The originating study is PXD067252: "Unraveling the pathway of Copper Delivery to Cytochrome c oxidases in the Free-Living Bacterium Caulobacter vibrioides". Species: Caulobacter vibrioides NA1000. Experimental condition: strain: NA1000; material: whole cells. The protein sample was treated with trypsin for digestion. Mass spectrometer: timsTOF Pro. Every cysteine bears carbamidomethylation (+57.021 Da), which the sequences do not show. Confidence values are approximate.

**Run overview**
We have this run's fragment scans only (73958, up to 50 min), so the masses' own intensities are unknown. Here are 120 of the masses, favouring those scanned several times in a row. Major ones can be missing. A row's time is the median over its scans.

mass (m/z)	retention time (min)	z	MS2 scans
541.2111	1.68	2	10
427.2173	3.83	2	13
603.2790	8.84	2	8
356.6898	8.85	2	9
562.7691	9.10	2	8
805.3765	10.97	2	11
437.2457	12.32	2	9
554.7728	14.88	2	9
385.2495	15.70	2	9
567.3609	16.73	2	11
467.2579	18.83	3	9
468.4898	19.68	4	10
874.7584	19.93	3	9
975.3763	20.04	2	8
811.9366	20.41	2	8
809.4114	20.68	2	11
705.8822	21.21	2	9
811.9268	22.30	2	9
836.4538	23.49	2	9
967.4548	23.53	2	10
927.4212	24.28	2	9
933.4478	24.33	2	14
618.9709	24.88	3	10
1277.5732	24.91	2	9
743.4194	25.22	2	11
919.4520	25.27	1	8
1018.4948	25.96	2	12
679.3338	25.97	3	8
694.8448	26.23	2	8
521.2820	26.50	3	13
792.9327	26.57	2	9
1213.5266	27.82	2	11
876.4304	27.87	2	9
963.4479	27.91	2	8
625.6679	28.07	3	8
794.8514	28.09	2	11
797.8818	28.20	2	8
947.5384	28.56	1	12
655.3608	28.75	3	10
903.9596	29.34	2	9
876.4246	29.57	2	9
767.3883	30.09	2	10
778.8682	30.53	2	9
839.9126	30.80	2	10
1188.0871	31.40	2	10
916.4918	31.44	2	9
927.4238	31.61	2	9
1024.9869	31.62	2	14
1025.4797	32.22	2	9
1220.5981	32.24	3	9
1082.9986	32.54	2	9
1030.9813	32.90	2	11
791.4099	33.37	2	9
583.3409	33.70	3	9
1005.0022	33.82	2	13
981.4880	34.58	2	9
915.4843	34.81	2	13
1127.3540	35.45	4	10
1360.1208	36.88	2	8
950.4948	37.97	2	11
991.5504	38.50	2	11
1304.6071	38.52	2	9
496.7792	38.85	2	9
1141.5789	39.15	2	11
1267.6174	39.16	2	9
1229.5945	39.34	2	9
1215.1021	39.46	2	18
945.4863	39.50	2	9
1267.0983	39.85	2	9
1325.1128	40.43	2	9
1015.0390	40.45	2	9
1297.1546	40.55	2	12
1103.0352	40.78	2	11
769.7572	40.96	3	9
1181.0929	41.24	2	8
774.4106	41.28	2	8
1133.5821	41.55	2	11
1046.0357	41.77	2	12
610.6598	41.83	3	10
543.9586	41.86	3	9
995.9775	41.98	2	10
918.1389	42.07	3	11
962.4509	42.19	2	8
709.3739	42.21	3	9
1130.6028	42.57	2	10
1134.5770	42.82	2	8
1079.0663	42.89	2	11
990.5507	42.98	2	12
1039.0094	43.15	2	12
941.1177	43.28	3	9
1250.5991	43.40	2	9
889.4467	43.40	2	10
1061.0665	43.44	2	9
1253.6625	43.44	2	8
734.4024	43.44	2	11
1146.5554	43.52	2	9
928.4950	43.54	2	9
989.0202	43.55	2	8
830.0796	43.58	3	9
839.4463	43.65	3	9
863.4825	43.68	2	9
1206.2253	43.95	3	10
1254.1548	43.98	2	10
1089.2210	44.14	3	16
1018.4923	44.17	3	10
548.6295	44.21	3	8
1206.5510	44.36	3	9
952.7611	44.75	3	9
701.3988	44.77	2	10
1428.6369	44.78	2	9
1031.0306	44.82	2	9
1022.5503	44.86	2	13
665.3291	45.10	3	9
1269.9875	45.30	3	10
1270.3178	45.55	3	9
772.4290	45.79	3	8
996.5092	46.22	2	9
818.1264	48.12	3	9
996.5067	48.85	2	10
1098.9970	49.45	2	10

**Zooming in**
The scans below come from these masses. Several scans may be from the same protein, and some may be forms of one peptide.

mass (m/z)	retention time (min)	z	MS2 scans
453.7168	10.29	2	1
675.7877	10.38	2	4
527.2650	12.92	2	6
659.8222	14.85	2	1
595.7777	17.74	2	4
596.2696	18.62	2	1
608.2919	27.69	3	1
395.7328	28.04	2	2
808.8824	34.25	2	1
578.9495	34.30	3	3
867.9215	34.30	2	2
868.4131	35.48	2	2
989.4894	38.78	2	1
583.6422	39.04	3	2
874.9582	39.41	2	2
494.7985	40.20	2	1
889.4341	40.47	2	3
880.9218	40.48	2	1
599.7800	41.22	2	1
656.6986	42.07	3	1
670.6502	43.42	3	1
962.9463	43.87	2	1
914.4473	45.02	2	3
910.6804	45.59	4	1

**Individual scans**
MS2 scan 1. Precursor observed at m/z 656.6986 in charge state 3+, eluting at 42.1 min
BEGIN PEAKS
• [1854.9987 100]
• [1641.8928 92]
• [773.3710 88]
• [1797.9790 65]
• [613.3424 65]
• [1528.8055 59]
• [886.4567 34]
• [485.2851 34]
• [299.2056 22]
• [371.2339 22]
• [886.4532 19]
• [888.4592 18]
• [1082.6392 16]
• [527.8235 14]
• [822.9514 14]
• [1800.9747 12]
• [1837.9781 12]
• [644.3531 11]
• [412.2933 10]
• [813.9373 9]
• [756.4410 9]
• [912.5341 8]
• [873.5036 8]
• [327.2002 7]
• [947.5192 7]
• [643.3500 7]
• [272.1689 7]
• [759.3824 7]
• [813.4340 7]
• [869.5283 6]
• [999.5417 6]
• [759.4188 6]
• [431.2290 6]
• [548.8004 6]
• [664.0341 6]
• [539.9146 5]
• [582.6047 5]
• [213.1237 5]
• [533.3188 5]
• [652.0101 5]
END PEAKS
Interpretation: LGGVIFREPIICQNVPR
Est. probability: 0.99
Peak annotations: y16 = 1855.00, y13 = 1641.89, y6 = 773.37, y15 = 1797.98, y5 = 613.34, y12 = 1528.81, y7 = 886.46, y4 = 485.29, a4 = 299.21, b10 = 1082.64, y16-17 = 1837.98, b4 = 327.20, y2 = 272.17, y8 = 999.54, y9^2 = 548.80

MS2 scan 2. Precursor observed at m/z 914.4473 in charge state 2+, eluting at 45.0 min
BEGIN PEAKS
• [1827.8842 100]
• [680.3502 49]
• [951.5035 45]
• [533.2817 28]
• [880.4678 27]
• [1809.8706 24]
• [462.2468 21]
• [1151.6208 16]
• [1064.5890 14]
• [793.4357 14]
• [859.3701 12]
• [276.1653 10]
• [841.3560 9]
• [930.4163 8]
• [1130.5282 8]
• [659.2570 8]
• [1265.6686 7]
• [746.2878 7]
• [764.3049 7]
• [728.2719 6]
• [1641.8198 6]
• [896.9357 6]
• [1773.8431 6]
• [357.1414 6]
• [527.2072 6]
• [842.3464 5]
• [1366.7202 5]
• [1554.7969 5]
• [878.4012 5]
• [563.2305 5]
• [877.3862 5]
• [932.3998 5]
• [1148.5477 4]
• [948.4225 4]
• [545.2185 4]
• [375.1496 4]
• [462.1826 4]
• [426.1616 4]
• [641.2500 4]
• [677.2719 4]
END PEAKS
Interpretation: GESTSTNSIASIFAWTR
Est. probability: 0.99
Peak annotations: prec = 1827.88, y5 = 680.35, y8 = 951.50, y4 = 533.28, y7 = 880.47, y3 = 462.25, y10 = 1151.62, y9 = 1064.59, y6 = 793.44, b9-18 = 859.37, y2 = 276.17, b10-18 = 930.42, b12-18 = 1130.53, b7-18 = 659.26, y11 = 1265.67, b8-18 = 746.29, b8 = 764.30, y15 = 1641.82, b4-18 = 357.14, y12 = 1366.72, y14 = 1554.80, b6 = 563.23, b9 = 877.39, b12 = 1148.55, b10 = 948.42, b6-18 = 545.22, b4 = 375.15, b5 = 462.18, b7 = 677.27

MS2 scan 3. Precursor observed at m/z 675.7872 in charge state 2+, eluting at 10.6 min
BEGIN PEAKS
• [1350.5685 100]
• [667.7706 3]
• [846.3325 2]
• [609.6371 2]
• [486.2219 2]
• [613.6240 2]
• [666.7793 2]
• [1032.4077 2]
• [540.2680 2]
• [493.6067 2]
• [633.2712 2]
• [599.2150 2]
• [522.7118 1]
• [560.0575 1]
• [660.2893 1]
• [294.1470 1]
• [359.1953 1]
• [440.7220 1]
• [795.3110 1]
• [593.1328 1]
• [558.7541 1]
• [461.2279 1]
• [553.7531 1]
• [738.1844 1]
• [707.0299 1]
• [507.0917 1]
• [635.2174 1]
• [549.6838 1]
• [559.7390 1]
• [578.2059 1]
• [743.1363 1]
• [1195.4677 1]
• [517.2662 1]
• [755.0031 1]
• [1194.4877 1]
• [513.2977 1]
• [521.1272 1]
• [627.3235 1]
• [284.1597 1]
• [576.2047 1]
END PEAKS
Interpretation: REAECAEADSGR
Est. probability: 0.90
Peak annotations: prec = 1350.57, b7 = 846.33, b4 = 486.22, prec-18^2 = 666.78, b9 = 1032.41, y11 = 1194.49

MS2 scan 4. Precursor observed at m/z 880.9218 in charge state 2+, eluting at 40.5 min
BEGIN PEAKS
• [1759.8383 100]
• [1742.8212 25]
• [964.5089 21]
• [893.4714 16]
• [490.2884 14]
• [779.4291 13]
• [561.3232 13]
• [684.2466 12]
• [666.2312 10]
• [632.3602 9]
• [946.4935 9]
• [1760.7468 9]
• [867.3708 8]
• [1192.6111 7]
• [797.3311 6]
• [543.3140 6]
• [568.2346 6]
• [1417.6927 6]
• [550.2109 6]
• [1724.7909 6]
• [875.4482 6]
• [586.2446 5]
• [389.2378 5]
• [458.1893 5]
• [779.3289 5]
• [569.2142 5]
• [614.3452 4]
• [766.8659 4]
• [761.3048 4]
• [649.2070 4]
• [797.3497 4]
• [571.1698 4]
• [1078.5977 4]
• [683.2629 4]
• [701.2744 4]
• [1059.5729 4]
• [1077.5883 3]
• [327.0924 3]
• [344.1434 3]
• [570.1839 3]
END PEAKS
Interpretation: LDDNQ(-17.03)DLANFAATLEK
Est. probability: 0.60
Other candidates: LDDN(-17.03)QDLANFAATLEK (0.10)
Peak annotations (top candidate): y9 = 964.51, y8 = 893.47, y4 = 490.29, y7 = 779.43, y5 = 561.32, b6 = 684.25, b6-18 = 666.23, y6 = 632.36, y9-18 = 946.49, y11 = 1192.61, b7 = 797.33, y5-18 = 543.31, y13 = 1417.69, y8-18 = 875.45, y3 = 389.24, b4 = 458.19, b7-18 = 779.33, b5 = 569.21, y6-18 = 614.35, y14^2 = 766.87, y10 M+1 = 1078.60, y10-18 = 1059.57, y10 = 1077.59, b3 = 344.14

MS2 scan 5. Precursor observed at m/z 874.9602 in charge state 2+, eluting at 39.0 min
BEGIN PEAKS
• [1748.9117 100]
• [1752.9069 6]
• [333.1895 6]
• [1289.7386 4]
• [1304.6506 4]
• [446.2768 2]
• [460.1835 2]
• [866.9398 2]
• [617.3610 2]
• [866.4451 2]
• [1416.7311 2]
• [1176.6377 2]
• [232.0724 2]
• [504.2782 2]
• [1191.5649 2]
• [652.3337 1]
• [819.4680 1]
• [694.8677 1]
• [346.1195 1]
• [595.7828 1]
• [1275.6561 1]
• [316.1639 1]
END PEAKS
Interpretation: CAIDLSNRPYLIWK
Est. probability: 0.99
Peak annotations: prec = 1748.91, y2 = 333.19, y10 = 1289.74, y3 = 446.28, b4 = 460.18, prec-17^2 M+1 = 866.94, prec-17^2 = 866.45, b12 = 1416.73, y9 = 1176.64, b2 = 232.07, b11^2 = 652.33, y6 = 819.47, b10^2 = 595.78, y2-17 = 316.16

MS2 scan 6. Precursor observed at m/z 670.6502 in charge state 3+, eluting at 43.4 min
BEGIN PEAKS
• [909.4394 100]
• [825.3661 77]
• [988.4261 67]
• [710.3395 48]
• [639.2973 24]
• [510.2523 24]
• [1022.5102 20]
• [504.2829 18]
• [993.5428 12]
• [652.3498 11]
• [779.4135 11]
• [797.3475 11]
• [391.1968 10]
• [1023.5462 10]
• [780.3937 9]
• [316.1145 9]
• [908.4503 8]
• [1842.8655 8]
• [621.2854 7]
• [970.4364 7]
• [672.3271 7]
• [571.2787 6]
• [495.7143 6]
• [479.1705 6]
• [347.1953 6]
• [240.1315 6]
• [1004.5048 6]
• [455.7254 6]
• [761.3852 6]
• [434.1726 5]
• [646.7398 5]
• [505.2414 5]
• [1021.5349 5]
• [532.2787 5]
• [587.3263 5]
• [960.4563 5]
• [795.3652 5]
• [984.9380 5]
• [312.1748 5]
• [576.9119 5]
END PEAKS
Interpretation: FKDIFQ(+0.98)EIYDAEYAEK
Est. probability: 0.95
Peak annotations: b7 = 909.44, y7 = 825.37, y8 = 988.43, y6 = 710.34, y5 = 639.30, y4 = 510.25, b8 = 1022.51, b4 = 504.28, b3 = 391.20, b6 = 780.39, DAE internal = 316.11, y5-18 = 621.29, y3 = 347.20, b8-18 = 1004.50

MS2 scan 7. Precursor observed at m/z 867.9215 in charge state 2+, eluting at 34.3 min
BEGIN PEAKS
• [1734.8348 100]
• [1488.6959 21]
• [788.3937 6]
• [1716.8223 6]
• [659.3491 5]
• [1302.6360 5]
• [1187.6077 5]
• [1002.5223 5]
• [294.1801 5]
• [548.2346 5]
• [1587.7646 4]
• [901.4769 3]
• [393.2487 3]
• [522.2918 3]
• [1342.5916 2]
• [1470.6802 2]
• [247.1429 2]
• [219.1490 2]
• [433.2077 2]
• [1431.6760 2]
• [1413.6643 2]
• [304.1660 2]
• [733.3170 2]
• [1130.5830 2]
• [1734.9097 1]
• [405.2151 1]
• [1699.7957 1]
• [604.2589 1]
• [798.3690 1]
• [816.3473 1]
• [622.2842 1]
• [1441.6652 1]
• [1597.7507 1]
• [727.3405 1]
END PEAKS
Interpretation: FVGEDGQTIEHEVFK
Est. probability: 0.99
Peak annotations: prec = 1734.83, y13 = 1488.70, y6 = 788.39, y5 = 659.35, y11 = 1302.64, y10 = 1187.61, y8 = 1002.52, y2 = 294.18, b5 = 548.23, y14 = 1587.76, y7 = 901.48, y3 = 393.25, y4 = 522.29, b12 = 1342.59, y13-18 = 1470.68, b2 = 247.14, a2 = 219.15, b4 = 433.21, y12 = 1431.68, y12-18 = 1413.66, b3 = 304.17, b7 = 733.32, y9 = 1130.58, a4 = 405.22, b8-18 = 816.35, b13 = 1441.67

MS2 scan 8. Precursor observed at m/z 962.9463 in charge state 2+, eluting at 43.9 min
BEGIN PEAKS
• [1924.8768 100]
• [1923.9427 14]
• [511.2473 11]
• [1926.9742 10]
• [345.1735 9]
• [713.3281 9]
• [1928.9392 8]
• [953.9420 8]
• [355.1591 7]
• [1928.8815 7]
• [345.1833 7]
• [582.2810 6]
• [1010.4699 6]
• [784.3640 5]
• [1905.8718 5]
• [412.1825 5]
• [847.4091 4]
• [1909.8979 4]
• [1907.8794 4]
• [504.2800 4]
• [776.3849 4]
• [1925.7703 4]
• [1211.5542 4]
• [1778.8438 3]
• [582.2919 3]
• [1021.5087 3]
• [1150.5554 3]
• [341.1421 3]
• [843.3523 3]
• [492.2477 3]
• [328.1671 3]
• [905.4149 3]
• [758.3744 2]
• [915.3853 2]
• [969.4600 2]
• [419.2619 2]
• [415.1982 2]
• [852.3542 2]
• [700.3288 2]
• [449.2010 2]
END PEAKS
Interpretation: APDAGVAMAMYN(+0.98)LDESIR
Est. probability: 0.90
Peak annotations: prec = 1924.88, b6 = 511.25, b8 = 713.33, prec-18^2 = 953.94, b4 = 355.16, y8 = 1010.47, b9 = 784.36, b5 = 412.18, y7 = 847.41, y4 = 504.28, b7 = 582.29, PDAG internal = 341.14

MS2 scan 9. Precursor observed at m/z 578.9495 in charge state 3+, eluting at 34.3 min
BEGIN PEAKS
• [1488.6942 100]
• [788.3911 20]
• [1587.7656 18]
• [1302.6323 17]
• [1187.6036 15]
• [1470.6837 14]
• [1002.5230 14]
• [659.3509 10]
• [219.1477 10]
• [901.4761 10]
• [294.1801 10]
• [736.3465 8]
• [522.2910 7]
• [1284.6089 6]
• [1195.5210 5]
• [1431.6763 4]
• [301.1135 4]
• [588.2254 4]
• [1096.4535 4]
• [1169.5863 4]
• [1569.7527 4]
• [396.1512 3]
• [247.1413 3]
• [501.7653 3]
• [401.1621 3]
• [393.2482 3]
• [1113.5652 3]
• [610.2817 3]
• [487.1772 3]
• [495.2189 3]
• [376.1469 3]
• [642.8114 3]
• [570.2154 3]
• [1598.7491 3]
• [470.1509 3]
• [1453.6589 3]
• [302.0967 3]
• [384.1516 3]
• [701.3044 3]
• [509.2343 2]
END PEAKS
Same neutral mass as scan 7, at another charge and at about the same time. Shared peaks include that scan's y6, y7, y8, y10, y11, y12, y13 and y14.
Interpretation: FVGEDGQTIEHEVFK
Est. probability: 0.99
Peak annotations: y13 = 1488.69, y6 = 788.39, y14 = 1587.77, y11 = 1302.63, y10 = 1187.60, y13-18 = 1470.68, y8 = 1002.52, y5 = 659.35, a2 = 219.15, y7 = 901.48, y2 = 294.18, y4 = 522.29, y11-18 = 1284.61, y12 = 1431.68, DGQ internal = 301.11, y10-18 = 1169.59, y14-18 = 1569.75, EHE internal = 396.15, b2 = 247.14, y8^2 = 501.77, y3 = 393.25, y9-17 = 1113.57, EHEV internal = 495.22, y11-18^2 = 642.81, GED internal = 302.10, IEHE internal = 509.23

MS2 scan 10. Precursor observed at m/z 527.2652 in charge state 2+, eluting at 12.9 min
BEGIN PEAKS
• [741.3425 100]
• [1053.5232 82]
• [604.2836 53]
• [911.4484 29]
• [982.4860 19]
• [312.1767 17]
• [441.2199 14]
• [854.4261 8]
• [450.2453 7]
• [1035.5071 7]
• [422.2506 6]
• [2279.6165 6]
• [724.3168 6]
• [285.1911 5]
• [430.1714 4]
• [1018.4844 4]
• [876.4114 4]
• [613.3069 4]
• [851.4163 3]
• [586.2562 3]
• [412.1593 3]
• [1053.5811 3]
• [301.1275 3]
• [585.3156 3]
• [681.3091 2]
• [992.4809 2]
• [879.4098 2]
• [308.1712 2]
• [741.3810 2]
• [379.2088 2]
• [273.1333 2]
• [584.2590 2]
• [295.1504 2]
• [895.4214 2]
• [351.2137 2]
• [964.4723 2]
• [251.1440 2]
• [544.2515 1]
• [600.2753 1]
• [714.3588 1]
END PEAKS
Interpretation: AAGIHYEHR
Est. probability: 0.99
Peak annotations: y5 = 741.34, prec = 1053.52, y4 = 604.28, y7 = 911.45, y8 = 982.49, y2 = 312.18, y3 = 441.22, y6 = 854.43, b5 = 450.25, a5 = 422.25, y5-17 = 724.32, HYE internal = 430.17, b6 = 613.31, a8 = 851.42, HYE-18 internal = 412.16, HY internal = 301.13, a6 = 585.32, b8 = 879.41, GIH internal = 308.17, AGIH internal = 379.21, HY-28 internal = 273.13, y2-17 = 295.15, y8-18 = 964.47

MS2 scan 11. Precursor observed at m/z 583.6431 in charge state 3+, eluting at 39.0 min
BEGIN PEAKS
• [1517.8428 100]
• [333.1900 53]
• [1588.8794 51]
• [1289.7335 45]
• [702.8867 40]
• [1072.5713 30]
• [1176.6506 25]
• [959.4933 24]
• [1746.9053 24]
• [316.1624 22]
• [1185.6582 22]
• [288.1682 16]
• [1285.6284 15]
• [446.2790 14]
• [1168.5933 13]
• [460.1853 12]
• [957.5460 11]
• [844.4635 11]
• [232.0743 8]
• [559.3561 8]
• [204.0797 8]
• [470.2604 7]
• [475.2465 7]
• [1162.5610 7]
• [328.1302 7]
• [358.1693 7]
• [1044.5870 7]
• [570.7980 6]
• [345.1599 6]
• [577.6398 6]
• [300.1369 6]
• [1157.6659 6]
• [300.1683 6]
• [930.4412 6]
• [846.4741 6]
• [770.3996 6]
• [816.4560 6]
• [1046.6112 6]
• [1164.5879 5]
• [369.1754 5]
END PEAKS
Same neutral mass as scan 5, in a different charge state and at about the same time. The peaks in common include that scan's b2, b4, y2, y3, y9 and y10.
Interpretation: CAIDLSNRPYLIWK
Est. probability: 0.99
Peak annotations: y12 = 1517.84, y2 = 333.19, y13 = 1588.88, y10 = 1289.73, y11^2 = 702.89, y9 = 1176.65, y2-17 = 316.16, b11-18 = 1285.63, y3 = 446.28, b4 = 460.19, b2 = 232.07, y4 = 559.36, a2 = 204.08, b3 = 345.16, prec-18^3 = 577.64, IW internal = 300.17, b8 = 930.44

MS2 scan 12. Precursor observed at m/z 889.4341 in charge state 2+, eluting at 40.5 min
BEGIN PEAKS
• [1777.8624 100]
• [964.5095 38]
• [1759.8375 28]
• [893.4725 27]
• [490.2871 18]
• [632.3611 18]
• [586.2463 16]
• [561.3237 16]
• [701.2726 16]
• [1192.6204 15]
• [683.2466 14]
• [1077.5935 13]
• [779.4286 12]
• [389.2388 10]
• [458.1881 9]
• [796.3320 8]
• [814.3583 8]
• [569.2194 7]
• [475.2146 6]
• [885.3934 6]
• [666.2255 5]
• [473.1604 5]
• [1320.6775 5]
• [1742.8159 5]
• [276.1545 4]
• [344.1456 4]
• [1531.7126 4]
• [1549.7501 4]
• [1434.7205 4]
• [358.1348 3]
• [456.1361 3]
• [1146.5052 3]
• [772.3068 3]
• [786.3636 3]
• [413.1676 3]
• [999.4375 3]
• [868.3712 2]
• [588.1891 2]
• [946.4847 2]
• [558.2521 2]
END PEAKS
Interpretation: LDDNQDLANFAATLEK
Est. probability: 0.99
Peak annotations: prec = 1777.86, y9 = 964.51, y8 = 893.47, y4 = 490.29, y6 = 632.36, b5 = 586.25, y5 = 561.32, b6 = 701.27, y11 = 1192.62, y10 = 1077.59, y7 = 779.43, y3 = 389.24, b4 = 458.19, b7 = 814.36, b5-17 = 569.22, b8 = 885.39, DDNQ internal = 473.16, y12 = 1320.68, y2 = 276.15, b3 = 344.15, y14 = 1549.75, y13 = 1434.72, DNQ internal = 358.13, b10 = 1146.51, a7 = 786.36, b9 = 999.44, b8-17 = 868.37, a5 = 558.25

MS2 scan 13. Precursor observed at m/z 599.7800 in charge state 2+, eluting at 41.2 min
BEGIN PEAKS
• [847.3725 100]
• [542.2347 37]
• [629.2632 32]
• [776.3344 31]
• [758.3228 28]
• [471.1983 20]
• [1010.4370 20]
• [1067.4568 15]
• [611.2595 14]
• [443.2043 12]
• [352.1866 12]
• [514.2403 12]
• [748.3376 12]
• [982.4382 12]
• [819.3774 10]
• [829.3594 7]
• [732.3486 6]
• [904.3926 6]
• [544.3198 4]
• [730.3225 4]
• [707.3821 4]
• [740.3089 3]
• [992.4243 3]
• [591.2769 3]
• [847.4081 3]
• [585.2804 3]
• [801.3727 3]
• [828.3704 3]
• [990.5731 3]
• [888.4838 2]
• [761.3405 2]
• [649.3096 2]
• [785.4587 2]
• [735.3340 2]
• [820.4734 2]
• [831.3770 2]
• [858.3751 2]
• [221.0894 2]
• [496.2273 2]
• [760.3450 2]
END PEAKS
Interpretation: DFAHASFAYGL
Est. probability: 0.99
Peak annotations: b8 = 847.37, b5 = 542.23, b6 = 629.26, b7 = 776.33, b7-18 = 758.32, b4 = 471.20, b9 = 1010.44, b10 = 1067.46, b6-18 = 611.26, a4 = 443.20, y3 = 352.19, a5 = 514.24, a7 = 748.34, a9 = 982.44, a8 = 819.38, b8-18 = 829.36, b9-18 = 992.42, y8-18 = 847.41

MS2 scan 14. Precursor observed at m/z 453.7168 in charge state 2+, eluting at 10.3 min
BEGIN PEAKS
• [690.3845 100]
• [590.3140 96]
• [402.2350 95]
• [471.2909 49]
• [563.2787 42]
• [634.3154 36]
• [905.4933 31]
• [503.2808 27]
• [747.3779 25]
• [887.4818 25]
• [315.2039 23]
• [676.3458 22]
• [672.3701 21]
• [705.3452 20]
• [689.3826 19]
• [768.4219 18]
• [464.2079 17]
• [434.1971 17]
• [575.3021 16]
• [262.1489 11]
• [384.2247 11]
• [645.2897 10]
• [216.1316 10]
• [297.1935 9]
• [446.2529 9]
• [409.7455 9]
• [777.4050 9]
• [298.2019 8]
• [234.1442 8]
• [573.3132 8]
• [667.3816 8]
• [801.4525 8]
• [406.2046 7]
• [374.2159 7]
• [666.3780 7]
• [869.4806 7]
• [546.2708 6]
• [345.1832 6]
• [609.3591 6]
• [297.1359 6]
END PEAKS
Interpretation: SNAAVSDSR
Est. probability: 0.99
Peak annotations: y5 = 563.28, y6 = 634.32, y7 = 705.35, y4 = 464.21, y2 = 262.15, b7 = 645.29
Apparently also in the isolation window: SKVSTPASK/2 at m/z 452.76, with b2 = 216.13, y2 = 234.14, b3 = 315.20, b4 = 402.24, b5 = 503.28, y6 = 590.31, y7 = 689.38

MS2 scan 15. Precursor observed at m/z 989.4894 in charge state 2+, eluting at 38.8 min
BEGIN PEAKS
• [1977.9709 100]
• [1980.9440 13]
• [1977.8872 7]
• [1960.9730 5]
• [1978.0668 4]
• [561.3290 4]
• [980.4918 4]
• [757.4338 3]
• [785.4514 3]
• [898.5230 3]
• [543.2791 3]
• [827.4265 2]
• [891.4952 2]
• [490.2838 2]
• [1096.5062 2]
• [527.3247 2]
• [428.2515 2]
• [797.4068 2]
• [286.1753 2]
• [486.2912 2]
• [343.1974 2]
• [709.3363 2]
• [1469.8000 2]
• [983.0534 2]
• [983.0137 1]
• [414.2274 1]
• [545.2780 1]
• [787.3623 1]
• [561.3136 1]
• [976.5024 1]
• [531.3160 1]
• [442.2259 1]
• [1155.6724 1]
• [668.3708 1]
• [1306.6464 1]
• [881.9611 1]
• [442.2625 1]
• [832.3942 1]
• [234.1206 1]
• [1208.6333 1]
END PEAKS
Interpretation: AKLDDN(+0.98)QDLANFAATLEK
Est. probability: 0.20
Other candidates: AKLDDNQ(+0.98)DLANFAATLEK (0.15); AKLDDNQDLAN(+0.98)FAATLEK (0.15)
Peak annotations (top candidate): prec = 1977.97, y5 = 561.33, prec-18^2 = 980.49, b5 = 543.28, y4 = 490.28, b4 = 428.25, b13^2 = 709.34

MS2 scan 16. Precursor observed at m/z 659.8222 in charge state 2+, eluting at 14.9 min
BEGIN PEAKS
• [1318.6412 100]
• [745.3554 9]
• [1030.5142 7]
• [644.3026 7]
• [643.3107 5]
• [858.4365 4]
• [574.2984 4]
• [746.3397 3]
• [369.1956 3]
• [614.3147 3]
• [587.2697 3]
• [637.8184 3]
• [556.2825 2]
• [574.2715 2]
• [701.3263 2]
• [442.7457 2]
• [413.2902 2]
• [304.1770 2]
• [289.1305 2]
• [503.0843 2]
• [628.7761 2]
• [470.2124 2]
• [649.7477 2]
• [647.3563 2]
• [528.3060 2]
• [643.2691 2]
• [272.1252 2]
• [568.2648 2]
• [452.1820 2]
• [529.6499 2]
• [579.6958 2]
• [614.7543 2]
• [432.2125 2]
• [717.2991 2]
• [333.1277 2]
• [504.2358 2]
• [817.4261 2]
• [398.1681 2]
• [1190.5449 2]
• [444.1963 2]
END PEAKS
Interpretation: KCATITPDEQR
Est. probability: 0.99
Peak annotations: prec = 1318.64, y6 = 745.36, y9 = 1030.51, y5 = 644.30, y7 = 858.44, b5 = 574.30, y10-17^2 = 587.27, b5-18 = 556.28, b2 = 289.13, y3 = 432.21, y10 = 1190.54, b4-17 = 444.20

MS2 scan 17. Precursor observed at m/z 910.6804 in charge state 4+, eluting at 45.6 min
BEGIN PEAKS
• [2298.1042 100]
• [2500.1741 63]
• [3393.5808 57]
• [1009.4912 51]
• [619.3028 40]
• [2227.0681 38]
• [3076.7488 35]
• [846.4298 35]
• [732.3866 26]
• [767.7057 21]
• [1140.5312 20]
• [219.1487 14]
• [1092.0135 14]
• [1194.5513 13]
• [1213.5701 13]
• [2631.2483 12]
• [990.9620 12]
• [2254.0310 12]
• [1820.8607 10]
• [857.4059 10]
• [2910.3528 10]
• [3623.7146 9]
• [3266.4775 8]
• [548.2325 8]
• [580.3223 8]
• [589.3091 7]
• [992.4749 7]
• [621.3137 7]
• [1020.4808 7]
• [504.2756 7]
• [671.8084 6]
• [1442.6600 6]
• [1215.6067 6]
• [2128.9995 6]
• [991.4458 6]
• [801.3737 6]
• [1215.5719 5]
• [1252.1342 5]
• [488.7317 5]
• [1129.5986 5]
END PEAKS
Interpretation: FVGEDGQTIEHEVFKAPDAGVAMAMYNLDESIR
Est. probability: 0.90
Peak annotations: b22 = 2298.10, b24 = 2500.17, y31 = 3393.58, y8 = 1009.49, y5 = 619.30, b21 = 2227.07, y7 = 846.43, y6 = 732.39, y9 = 1140.53, a2 = 219.15, y10-17 = 1194.55, b25 = 2631.25, b5 = 548.23, y8-17 = 992.47, y4 = 504.28

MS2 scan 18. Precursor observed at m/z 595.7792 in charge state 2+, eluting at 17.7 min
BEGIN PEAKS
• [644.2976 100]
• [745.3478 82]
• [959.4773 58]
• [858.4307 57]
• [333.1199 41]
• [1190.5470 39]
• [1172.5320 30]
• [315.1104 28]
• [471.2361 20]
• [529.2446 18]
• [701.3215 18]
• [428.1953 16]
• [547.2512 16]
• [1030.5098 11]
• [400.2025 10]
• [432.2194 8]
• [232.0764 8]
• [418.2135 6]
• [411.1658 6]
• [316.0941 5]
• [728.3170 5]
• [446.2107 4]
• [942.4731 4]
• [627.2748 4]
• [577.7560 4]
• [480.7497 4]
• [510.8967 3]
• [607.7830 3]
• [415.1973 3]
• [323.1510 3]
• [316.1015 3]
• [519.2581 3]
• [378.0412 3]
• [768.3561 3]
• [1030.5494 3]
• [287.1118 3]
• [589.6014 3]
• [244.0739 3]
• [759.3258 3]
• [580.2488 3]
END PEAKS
Relative to scan 16, the neutral mass is about 128.09 Da lighter. Recurring here: scan 16's y3, y6, y7 and y9. Moved by the same mass: that scan's b5 to 446.21 (b4 here).
Interpretation: CATITPDEQR
Est. probability: 0.99
Peak annotations: b6 = 644.30, y6 = 745.35, y8 = 959.48, y7 = 858.43, b3 = 333.12, prec = 1190.55, b3-18 = 315.11, y8-18^2 = 471.24, b5-18 = 529.24, b4-18 = 428.20, b5 = 547.25, y9 = 1030.51, y3 = 432.22, b2 = 232.08, a4 = 418.21, y6-17 = 728.32, b4 = 446.21, y5-17 = 627.27, y3-17 = 415.20, a5 = 519.26, b7 = 759.33

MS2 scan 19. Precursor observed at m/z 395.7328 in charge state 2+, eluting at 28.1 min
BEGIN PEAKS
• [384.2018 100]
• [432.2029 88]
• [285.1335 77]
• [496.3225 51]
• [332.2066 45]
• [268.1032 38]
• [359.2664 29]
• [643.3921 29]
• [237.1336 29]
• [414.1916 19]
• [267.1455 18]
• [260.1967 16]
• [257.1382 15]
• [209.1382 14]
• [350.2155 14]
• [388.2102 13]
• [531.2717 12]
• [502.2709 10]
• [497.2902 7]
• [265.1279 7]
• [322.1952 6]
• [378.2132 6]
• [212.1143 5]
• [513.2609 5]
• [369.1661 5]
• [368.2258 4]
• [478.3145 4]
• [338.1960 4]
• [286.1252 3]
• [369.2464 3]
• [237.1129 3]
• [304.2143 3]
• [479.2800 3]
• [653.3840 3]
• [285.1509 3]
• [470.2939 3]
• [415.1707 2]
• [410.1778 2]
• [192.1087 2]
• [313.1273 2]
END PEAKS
Interpretation: unidentified

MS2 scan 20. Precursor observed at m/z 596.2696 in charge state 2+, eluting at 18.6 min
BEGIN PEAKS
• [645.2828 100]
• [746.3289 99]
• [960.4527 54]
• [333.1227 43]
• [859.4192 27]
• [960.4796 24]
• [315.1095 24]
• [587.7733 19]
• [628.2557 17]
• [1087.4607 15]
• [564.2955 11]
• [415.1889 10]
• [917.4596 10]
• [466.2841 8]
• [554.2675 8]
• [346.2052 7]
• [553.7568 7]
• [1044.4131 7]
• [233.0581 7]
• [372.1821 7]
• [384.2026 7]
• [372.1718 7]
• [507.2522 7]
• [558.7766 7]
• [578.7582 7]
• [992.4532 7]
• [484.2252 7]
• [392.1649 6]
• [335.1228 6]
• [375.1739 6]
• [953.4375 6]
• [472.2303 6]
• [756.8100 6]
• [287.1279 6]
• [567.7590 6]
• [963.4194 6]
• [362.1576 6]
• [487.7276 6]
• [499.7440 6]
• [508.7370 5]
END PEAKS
Compared with scan 18, the neutral mass is about 0.98 Da heavier. Recurring here: that scan's b3. Moved by the same mass: that scan's y6 to 746.33, y7 to 859.42, y8 to 960.45.
Interpretation: CATITPDEQ(+0.98)R
Est. probability: 0.85
Peak annotations: y5 = 645.28, y6 = 746.33, y8 = 960.45, b3 = 333.12, y7 = 859.42, b3-18 = 315.11, y5-17 = 628.26, y3-18 = 415.19, y9-18^2 = 507.25

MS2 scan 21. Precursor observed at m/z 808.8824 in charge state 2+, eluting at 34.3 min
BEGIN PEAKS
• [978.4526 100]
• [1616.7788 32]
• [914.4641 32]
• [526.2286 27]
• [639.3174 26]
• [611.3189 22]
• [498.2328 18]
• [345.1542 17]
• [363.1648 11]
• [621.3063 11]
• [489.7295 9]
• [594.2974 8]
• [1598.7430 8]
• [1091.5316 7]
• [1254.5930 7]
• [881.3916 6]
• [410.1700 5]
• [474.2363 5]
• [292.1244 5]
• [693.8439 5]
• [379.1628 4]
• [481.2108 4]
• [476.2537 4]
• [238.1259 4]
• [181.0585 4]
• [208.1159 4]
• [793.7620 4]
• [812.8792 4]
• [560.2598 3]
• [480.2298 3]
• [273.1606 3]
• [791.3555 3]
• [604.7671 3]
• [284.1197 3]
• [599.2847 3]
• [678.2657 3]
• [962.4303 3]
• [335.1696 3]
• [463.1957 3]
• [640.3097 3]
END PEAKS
Interpretation: FGSAYIPM(+15.99)DETLTR
Est. probability: 0.90
Peak annotations: y8 = 978.45, b5 = 526.23, b6 = 639.32, a6 = 611.32, a5 = 498.23, b4-18 = 345.15, b4 = 363.16, b6-18 = 621.31, y8^2 = 489.73, y9 = 1091.53, y10 = 1254.59, y7 = 881.39, b3 = 292.12, GSAY internal = 379.16, y8-17^2 = 481.21, a4 = 335.17

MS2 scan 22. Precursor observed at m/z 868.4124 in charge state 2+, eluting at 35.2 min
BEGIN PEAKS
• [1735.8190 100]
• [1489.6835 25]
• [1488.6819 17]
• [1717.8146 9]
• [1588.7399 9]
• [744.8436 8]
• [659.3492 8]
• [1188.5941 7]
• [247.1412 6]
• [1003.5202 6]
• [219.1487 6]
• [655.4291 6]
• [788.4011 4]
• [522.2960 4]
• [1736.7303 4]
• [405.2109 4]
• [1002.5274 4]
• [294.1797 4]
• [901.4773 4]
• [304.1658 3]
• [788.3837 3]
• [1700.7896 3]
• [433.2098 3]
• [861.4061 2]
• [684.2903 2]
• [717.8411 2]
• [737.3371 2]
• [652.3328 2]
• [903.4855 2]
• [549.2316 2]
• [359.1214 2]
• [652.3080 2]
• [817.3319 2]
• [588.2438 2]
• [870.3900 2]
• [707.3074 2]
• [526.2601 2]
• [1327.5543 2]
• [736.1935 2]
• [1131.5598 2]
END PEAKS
Compared with scan 7, the neutral mass is about 0.98 Da heavier. The peaks in common include that scan's b3, b4, y2, y4, y5, y6, y7 and y8. Shifted by that mass: that scan's y9 to 1131.56, y10 to 1188.59, y13 to 1489.68, y14 to 1588.74.
Interpretation: FVGEDGQ(+0.98)TIEHEVFK
Est. probability: 0.98
Peak annotations: prec = 1735.82, y13 = 1489.68, y14 = 1588.74, y5 = 659.35, y10 = 1188.59, b2 = 247.14, a2 = 219.15, y6 = 788.40, y4 = 522.30, a4 = 405.21, y8 = 1002.53, y2 = 294.18, y7 = 901.48, b3 = 304.17, b4 = 433.21, GEDG internal = 359.12, y11^2 = 652.31, b8-18 = 817.33, y9 = 1131.56

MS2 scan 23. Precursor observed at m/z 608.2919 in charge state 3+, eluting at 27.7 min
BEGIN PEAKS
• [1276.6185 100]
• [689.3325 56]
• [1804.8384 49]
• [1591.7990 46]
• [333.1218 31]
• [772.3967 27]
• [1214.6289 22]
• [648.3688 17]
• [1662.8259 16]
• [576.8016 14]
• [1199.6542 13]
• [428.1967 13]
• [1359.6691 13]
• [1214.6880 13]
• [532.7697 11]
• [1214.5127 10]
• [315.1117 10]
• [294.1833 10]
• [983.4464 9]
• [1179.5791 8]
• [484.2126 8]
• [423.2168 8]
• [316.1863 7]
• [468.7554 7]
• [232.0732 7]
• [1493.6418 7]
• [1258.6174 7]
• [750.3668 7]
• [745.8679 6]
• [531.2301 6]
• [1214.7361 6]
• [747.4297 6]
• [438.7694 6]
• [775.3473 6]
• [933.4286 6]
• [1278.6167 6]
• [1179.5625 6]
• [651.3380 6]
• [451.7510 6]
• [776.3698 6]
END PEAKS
Relative to scan 18, this peptide measures about 632.31 Da heavier. Recurring here: that scan's b2 and b3. Moved by the same mass: scan 18's y8 to 1591.80 (y13 here), y9 to 1662.83 (y14 here).
Interpretation: CATITPDEQRVEEFK
Est. probability: 0.99
Peak annotations: y10 = 1276.62, y11^2 = 689.33, y13 = 1591.80, b3 = 333.12, y14 = 1662.83, b4-18 = 428.20, y11-18 = 1359.67, y8^2 = 532.77, b3-18 = 315.11, y2 = 294.18, y3 = 423.22, TIT internal = 316.19, b2 = 232.07, y10-18 = 1258.62, y12^2 = 745.87, y9 = 1179.56, y5 = 651.34

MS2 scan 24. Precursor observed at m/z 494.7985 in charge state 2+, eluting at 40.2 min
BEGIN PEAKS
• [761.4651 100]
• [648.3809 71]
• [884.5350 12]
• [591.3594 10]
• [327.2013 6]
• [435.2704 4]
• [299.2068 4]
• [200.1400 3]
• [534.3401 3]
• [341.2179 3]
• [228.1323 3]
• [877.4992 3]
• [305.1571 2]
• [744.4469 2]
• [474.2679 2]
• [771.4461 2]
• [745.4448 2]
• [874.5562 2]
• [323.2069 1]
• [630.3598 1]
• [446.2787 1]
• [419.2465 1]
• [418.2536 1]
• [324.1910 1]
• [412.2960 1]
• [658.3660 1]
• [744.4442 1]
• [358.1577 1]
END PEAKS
Interpretation: NILGGVIFR
Est. probability: 0.99
Peak annotations: y7 = 761.47, y6 = 648.38, y5 = 591.36, LGGV internal = 327.20, y3 = 435.27, a2 = 200.14, y4 = 534.34, b3 = 341.22, b2 = 228.13, y2-17 = 305.16, y8 = 874.56, b3-18 = 323.21, b3-17 = 324.19, y7-17 = 744.44

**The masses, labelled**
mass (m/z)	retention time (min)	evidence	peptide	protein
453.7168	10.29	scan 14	SNAAVSDSR	FAD dependent oxidoreductase (A0A0H3CCN0)
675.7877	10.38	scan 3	REAECAEADSGR	-
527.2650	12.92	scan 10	AAGIHYEHR	Isocitrate dehydrogenase [NADP] (A0A0H3C9I5)
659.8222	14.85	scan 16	KCATITPDEQR	Isocitrate dehydrogenase [NADP] (A0A0H3C9I5)
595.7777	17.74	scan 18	CATITPDEQR	Isocitrate dehydrogenase [NADP] (A0A0H3C9I5)
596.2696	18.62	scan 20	CATITPDEQ(+0.98)R	Isocitrate dehydrogenase [NADP] (A0A0H3C9I5)
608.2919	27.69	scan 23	CATITPDEQRVEEFK	Isocitrate dehydrogenase [NADP] (A0A0H3C9I5)
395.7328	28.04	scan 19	unassigned	-
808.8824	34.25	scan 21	FGSAYIPM(+15.99)DETLTR	hisB
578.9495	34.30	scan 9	FVGEDGQTIEHEVFK	Isocitrate dehydrogenase [NADP] (A0A0H3C9I5)
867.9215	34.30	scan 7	FVGEDGQTIEHEVFK	Isocitrate dehydrogenase [NADP] (A0A0H3C9I5)
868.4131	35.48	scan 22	FVGEDGQ(+0.98)TIEHEVFK	Isocitrate dehydrogenase [NADP] (A0A0H3C9I5)
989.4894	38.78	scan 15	AKLDDN(+0.98)QDLANFAATLEK (only a guess)	Isocitrate dehydrogenase [NADP] (A0A0H3C9I5), if the peptide is right
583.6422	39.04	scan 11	CAIDLSNRPYLIWK	hisB
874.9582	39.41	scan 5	CAIDLSNRPYLIWK	hisB
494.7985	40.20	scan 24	NILGGVIFR	Isocitrate dehydrogenase [NADP] (A0A0H3C9I5)
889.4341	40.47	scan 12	LDDNQDLANFAATLEK	Isocitrate dehydrogenase [NADP] (A0A0H3C9I5)
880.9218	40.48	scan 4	LDDNQ(-17.03)DLANFAATLEK (uncertain)	Isocitrate dehydrogenase [NADP] (A0A0H3C9I5), if the peptide is right
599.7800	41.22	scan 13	DFAHASFAYGL	Isocitrate dehydrogenase [NADP] (A0A0H3C9I5)
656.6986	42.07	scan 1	LGGVIFREPIICQNVPR	Isocitrate dehydrogenase [NADP] (A0A0H3C9I5)
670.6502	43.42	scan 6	FKDIFQ(+0.98)EIYDAEYAEK	Isocitrate dehydrogenase [NADP] (A0A0H3C9I5)
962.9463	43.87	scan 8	APDAGVAMAMYN(+0.98)LDESIR	Isocitrate dehydrogenase [NADP] (A0A0H3C9I5)
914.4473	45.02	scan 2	GESTSTNSIASIFAWTR	Isocitrate dehydrogenase [NADP] (A0A0H3C9I5)
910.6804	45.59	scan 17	FVGEDGQTIEHEVFKAPDAGVAMAMYNLDESIR	Isocitrate dehydrogenase [NADP] (A0A0H3C9I5)

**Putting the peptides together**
- Scans 1, 2, 6, 7, 8, 9, 10, 12, 13, 16, 17, 18, 20, 22, 23 and 24: 13 peptides of Isocitrate dehydrogenase [NADP] (CCNA_02607, A0A0H3C9I5). These scans cover residues 72-87, 101-119, 156-199, 221-236, 239-247, 320-336 and 344-359 of its 403 residues. Scans 4 and 15 may belong here too.
- Scans 5, 11 and 21: 2 peptides of Imidazoleglycerol-phosphate dehydratase (hisB, B8GW12). These scans cover residues 92-119 of its 196 residues.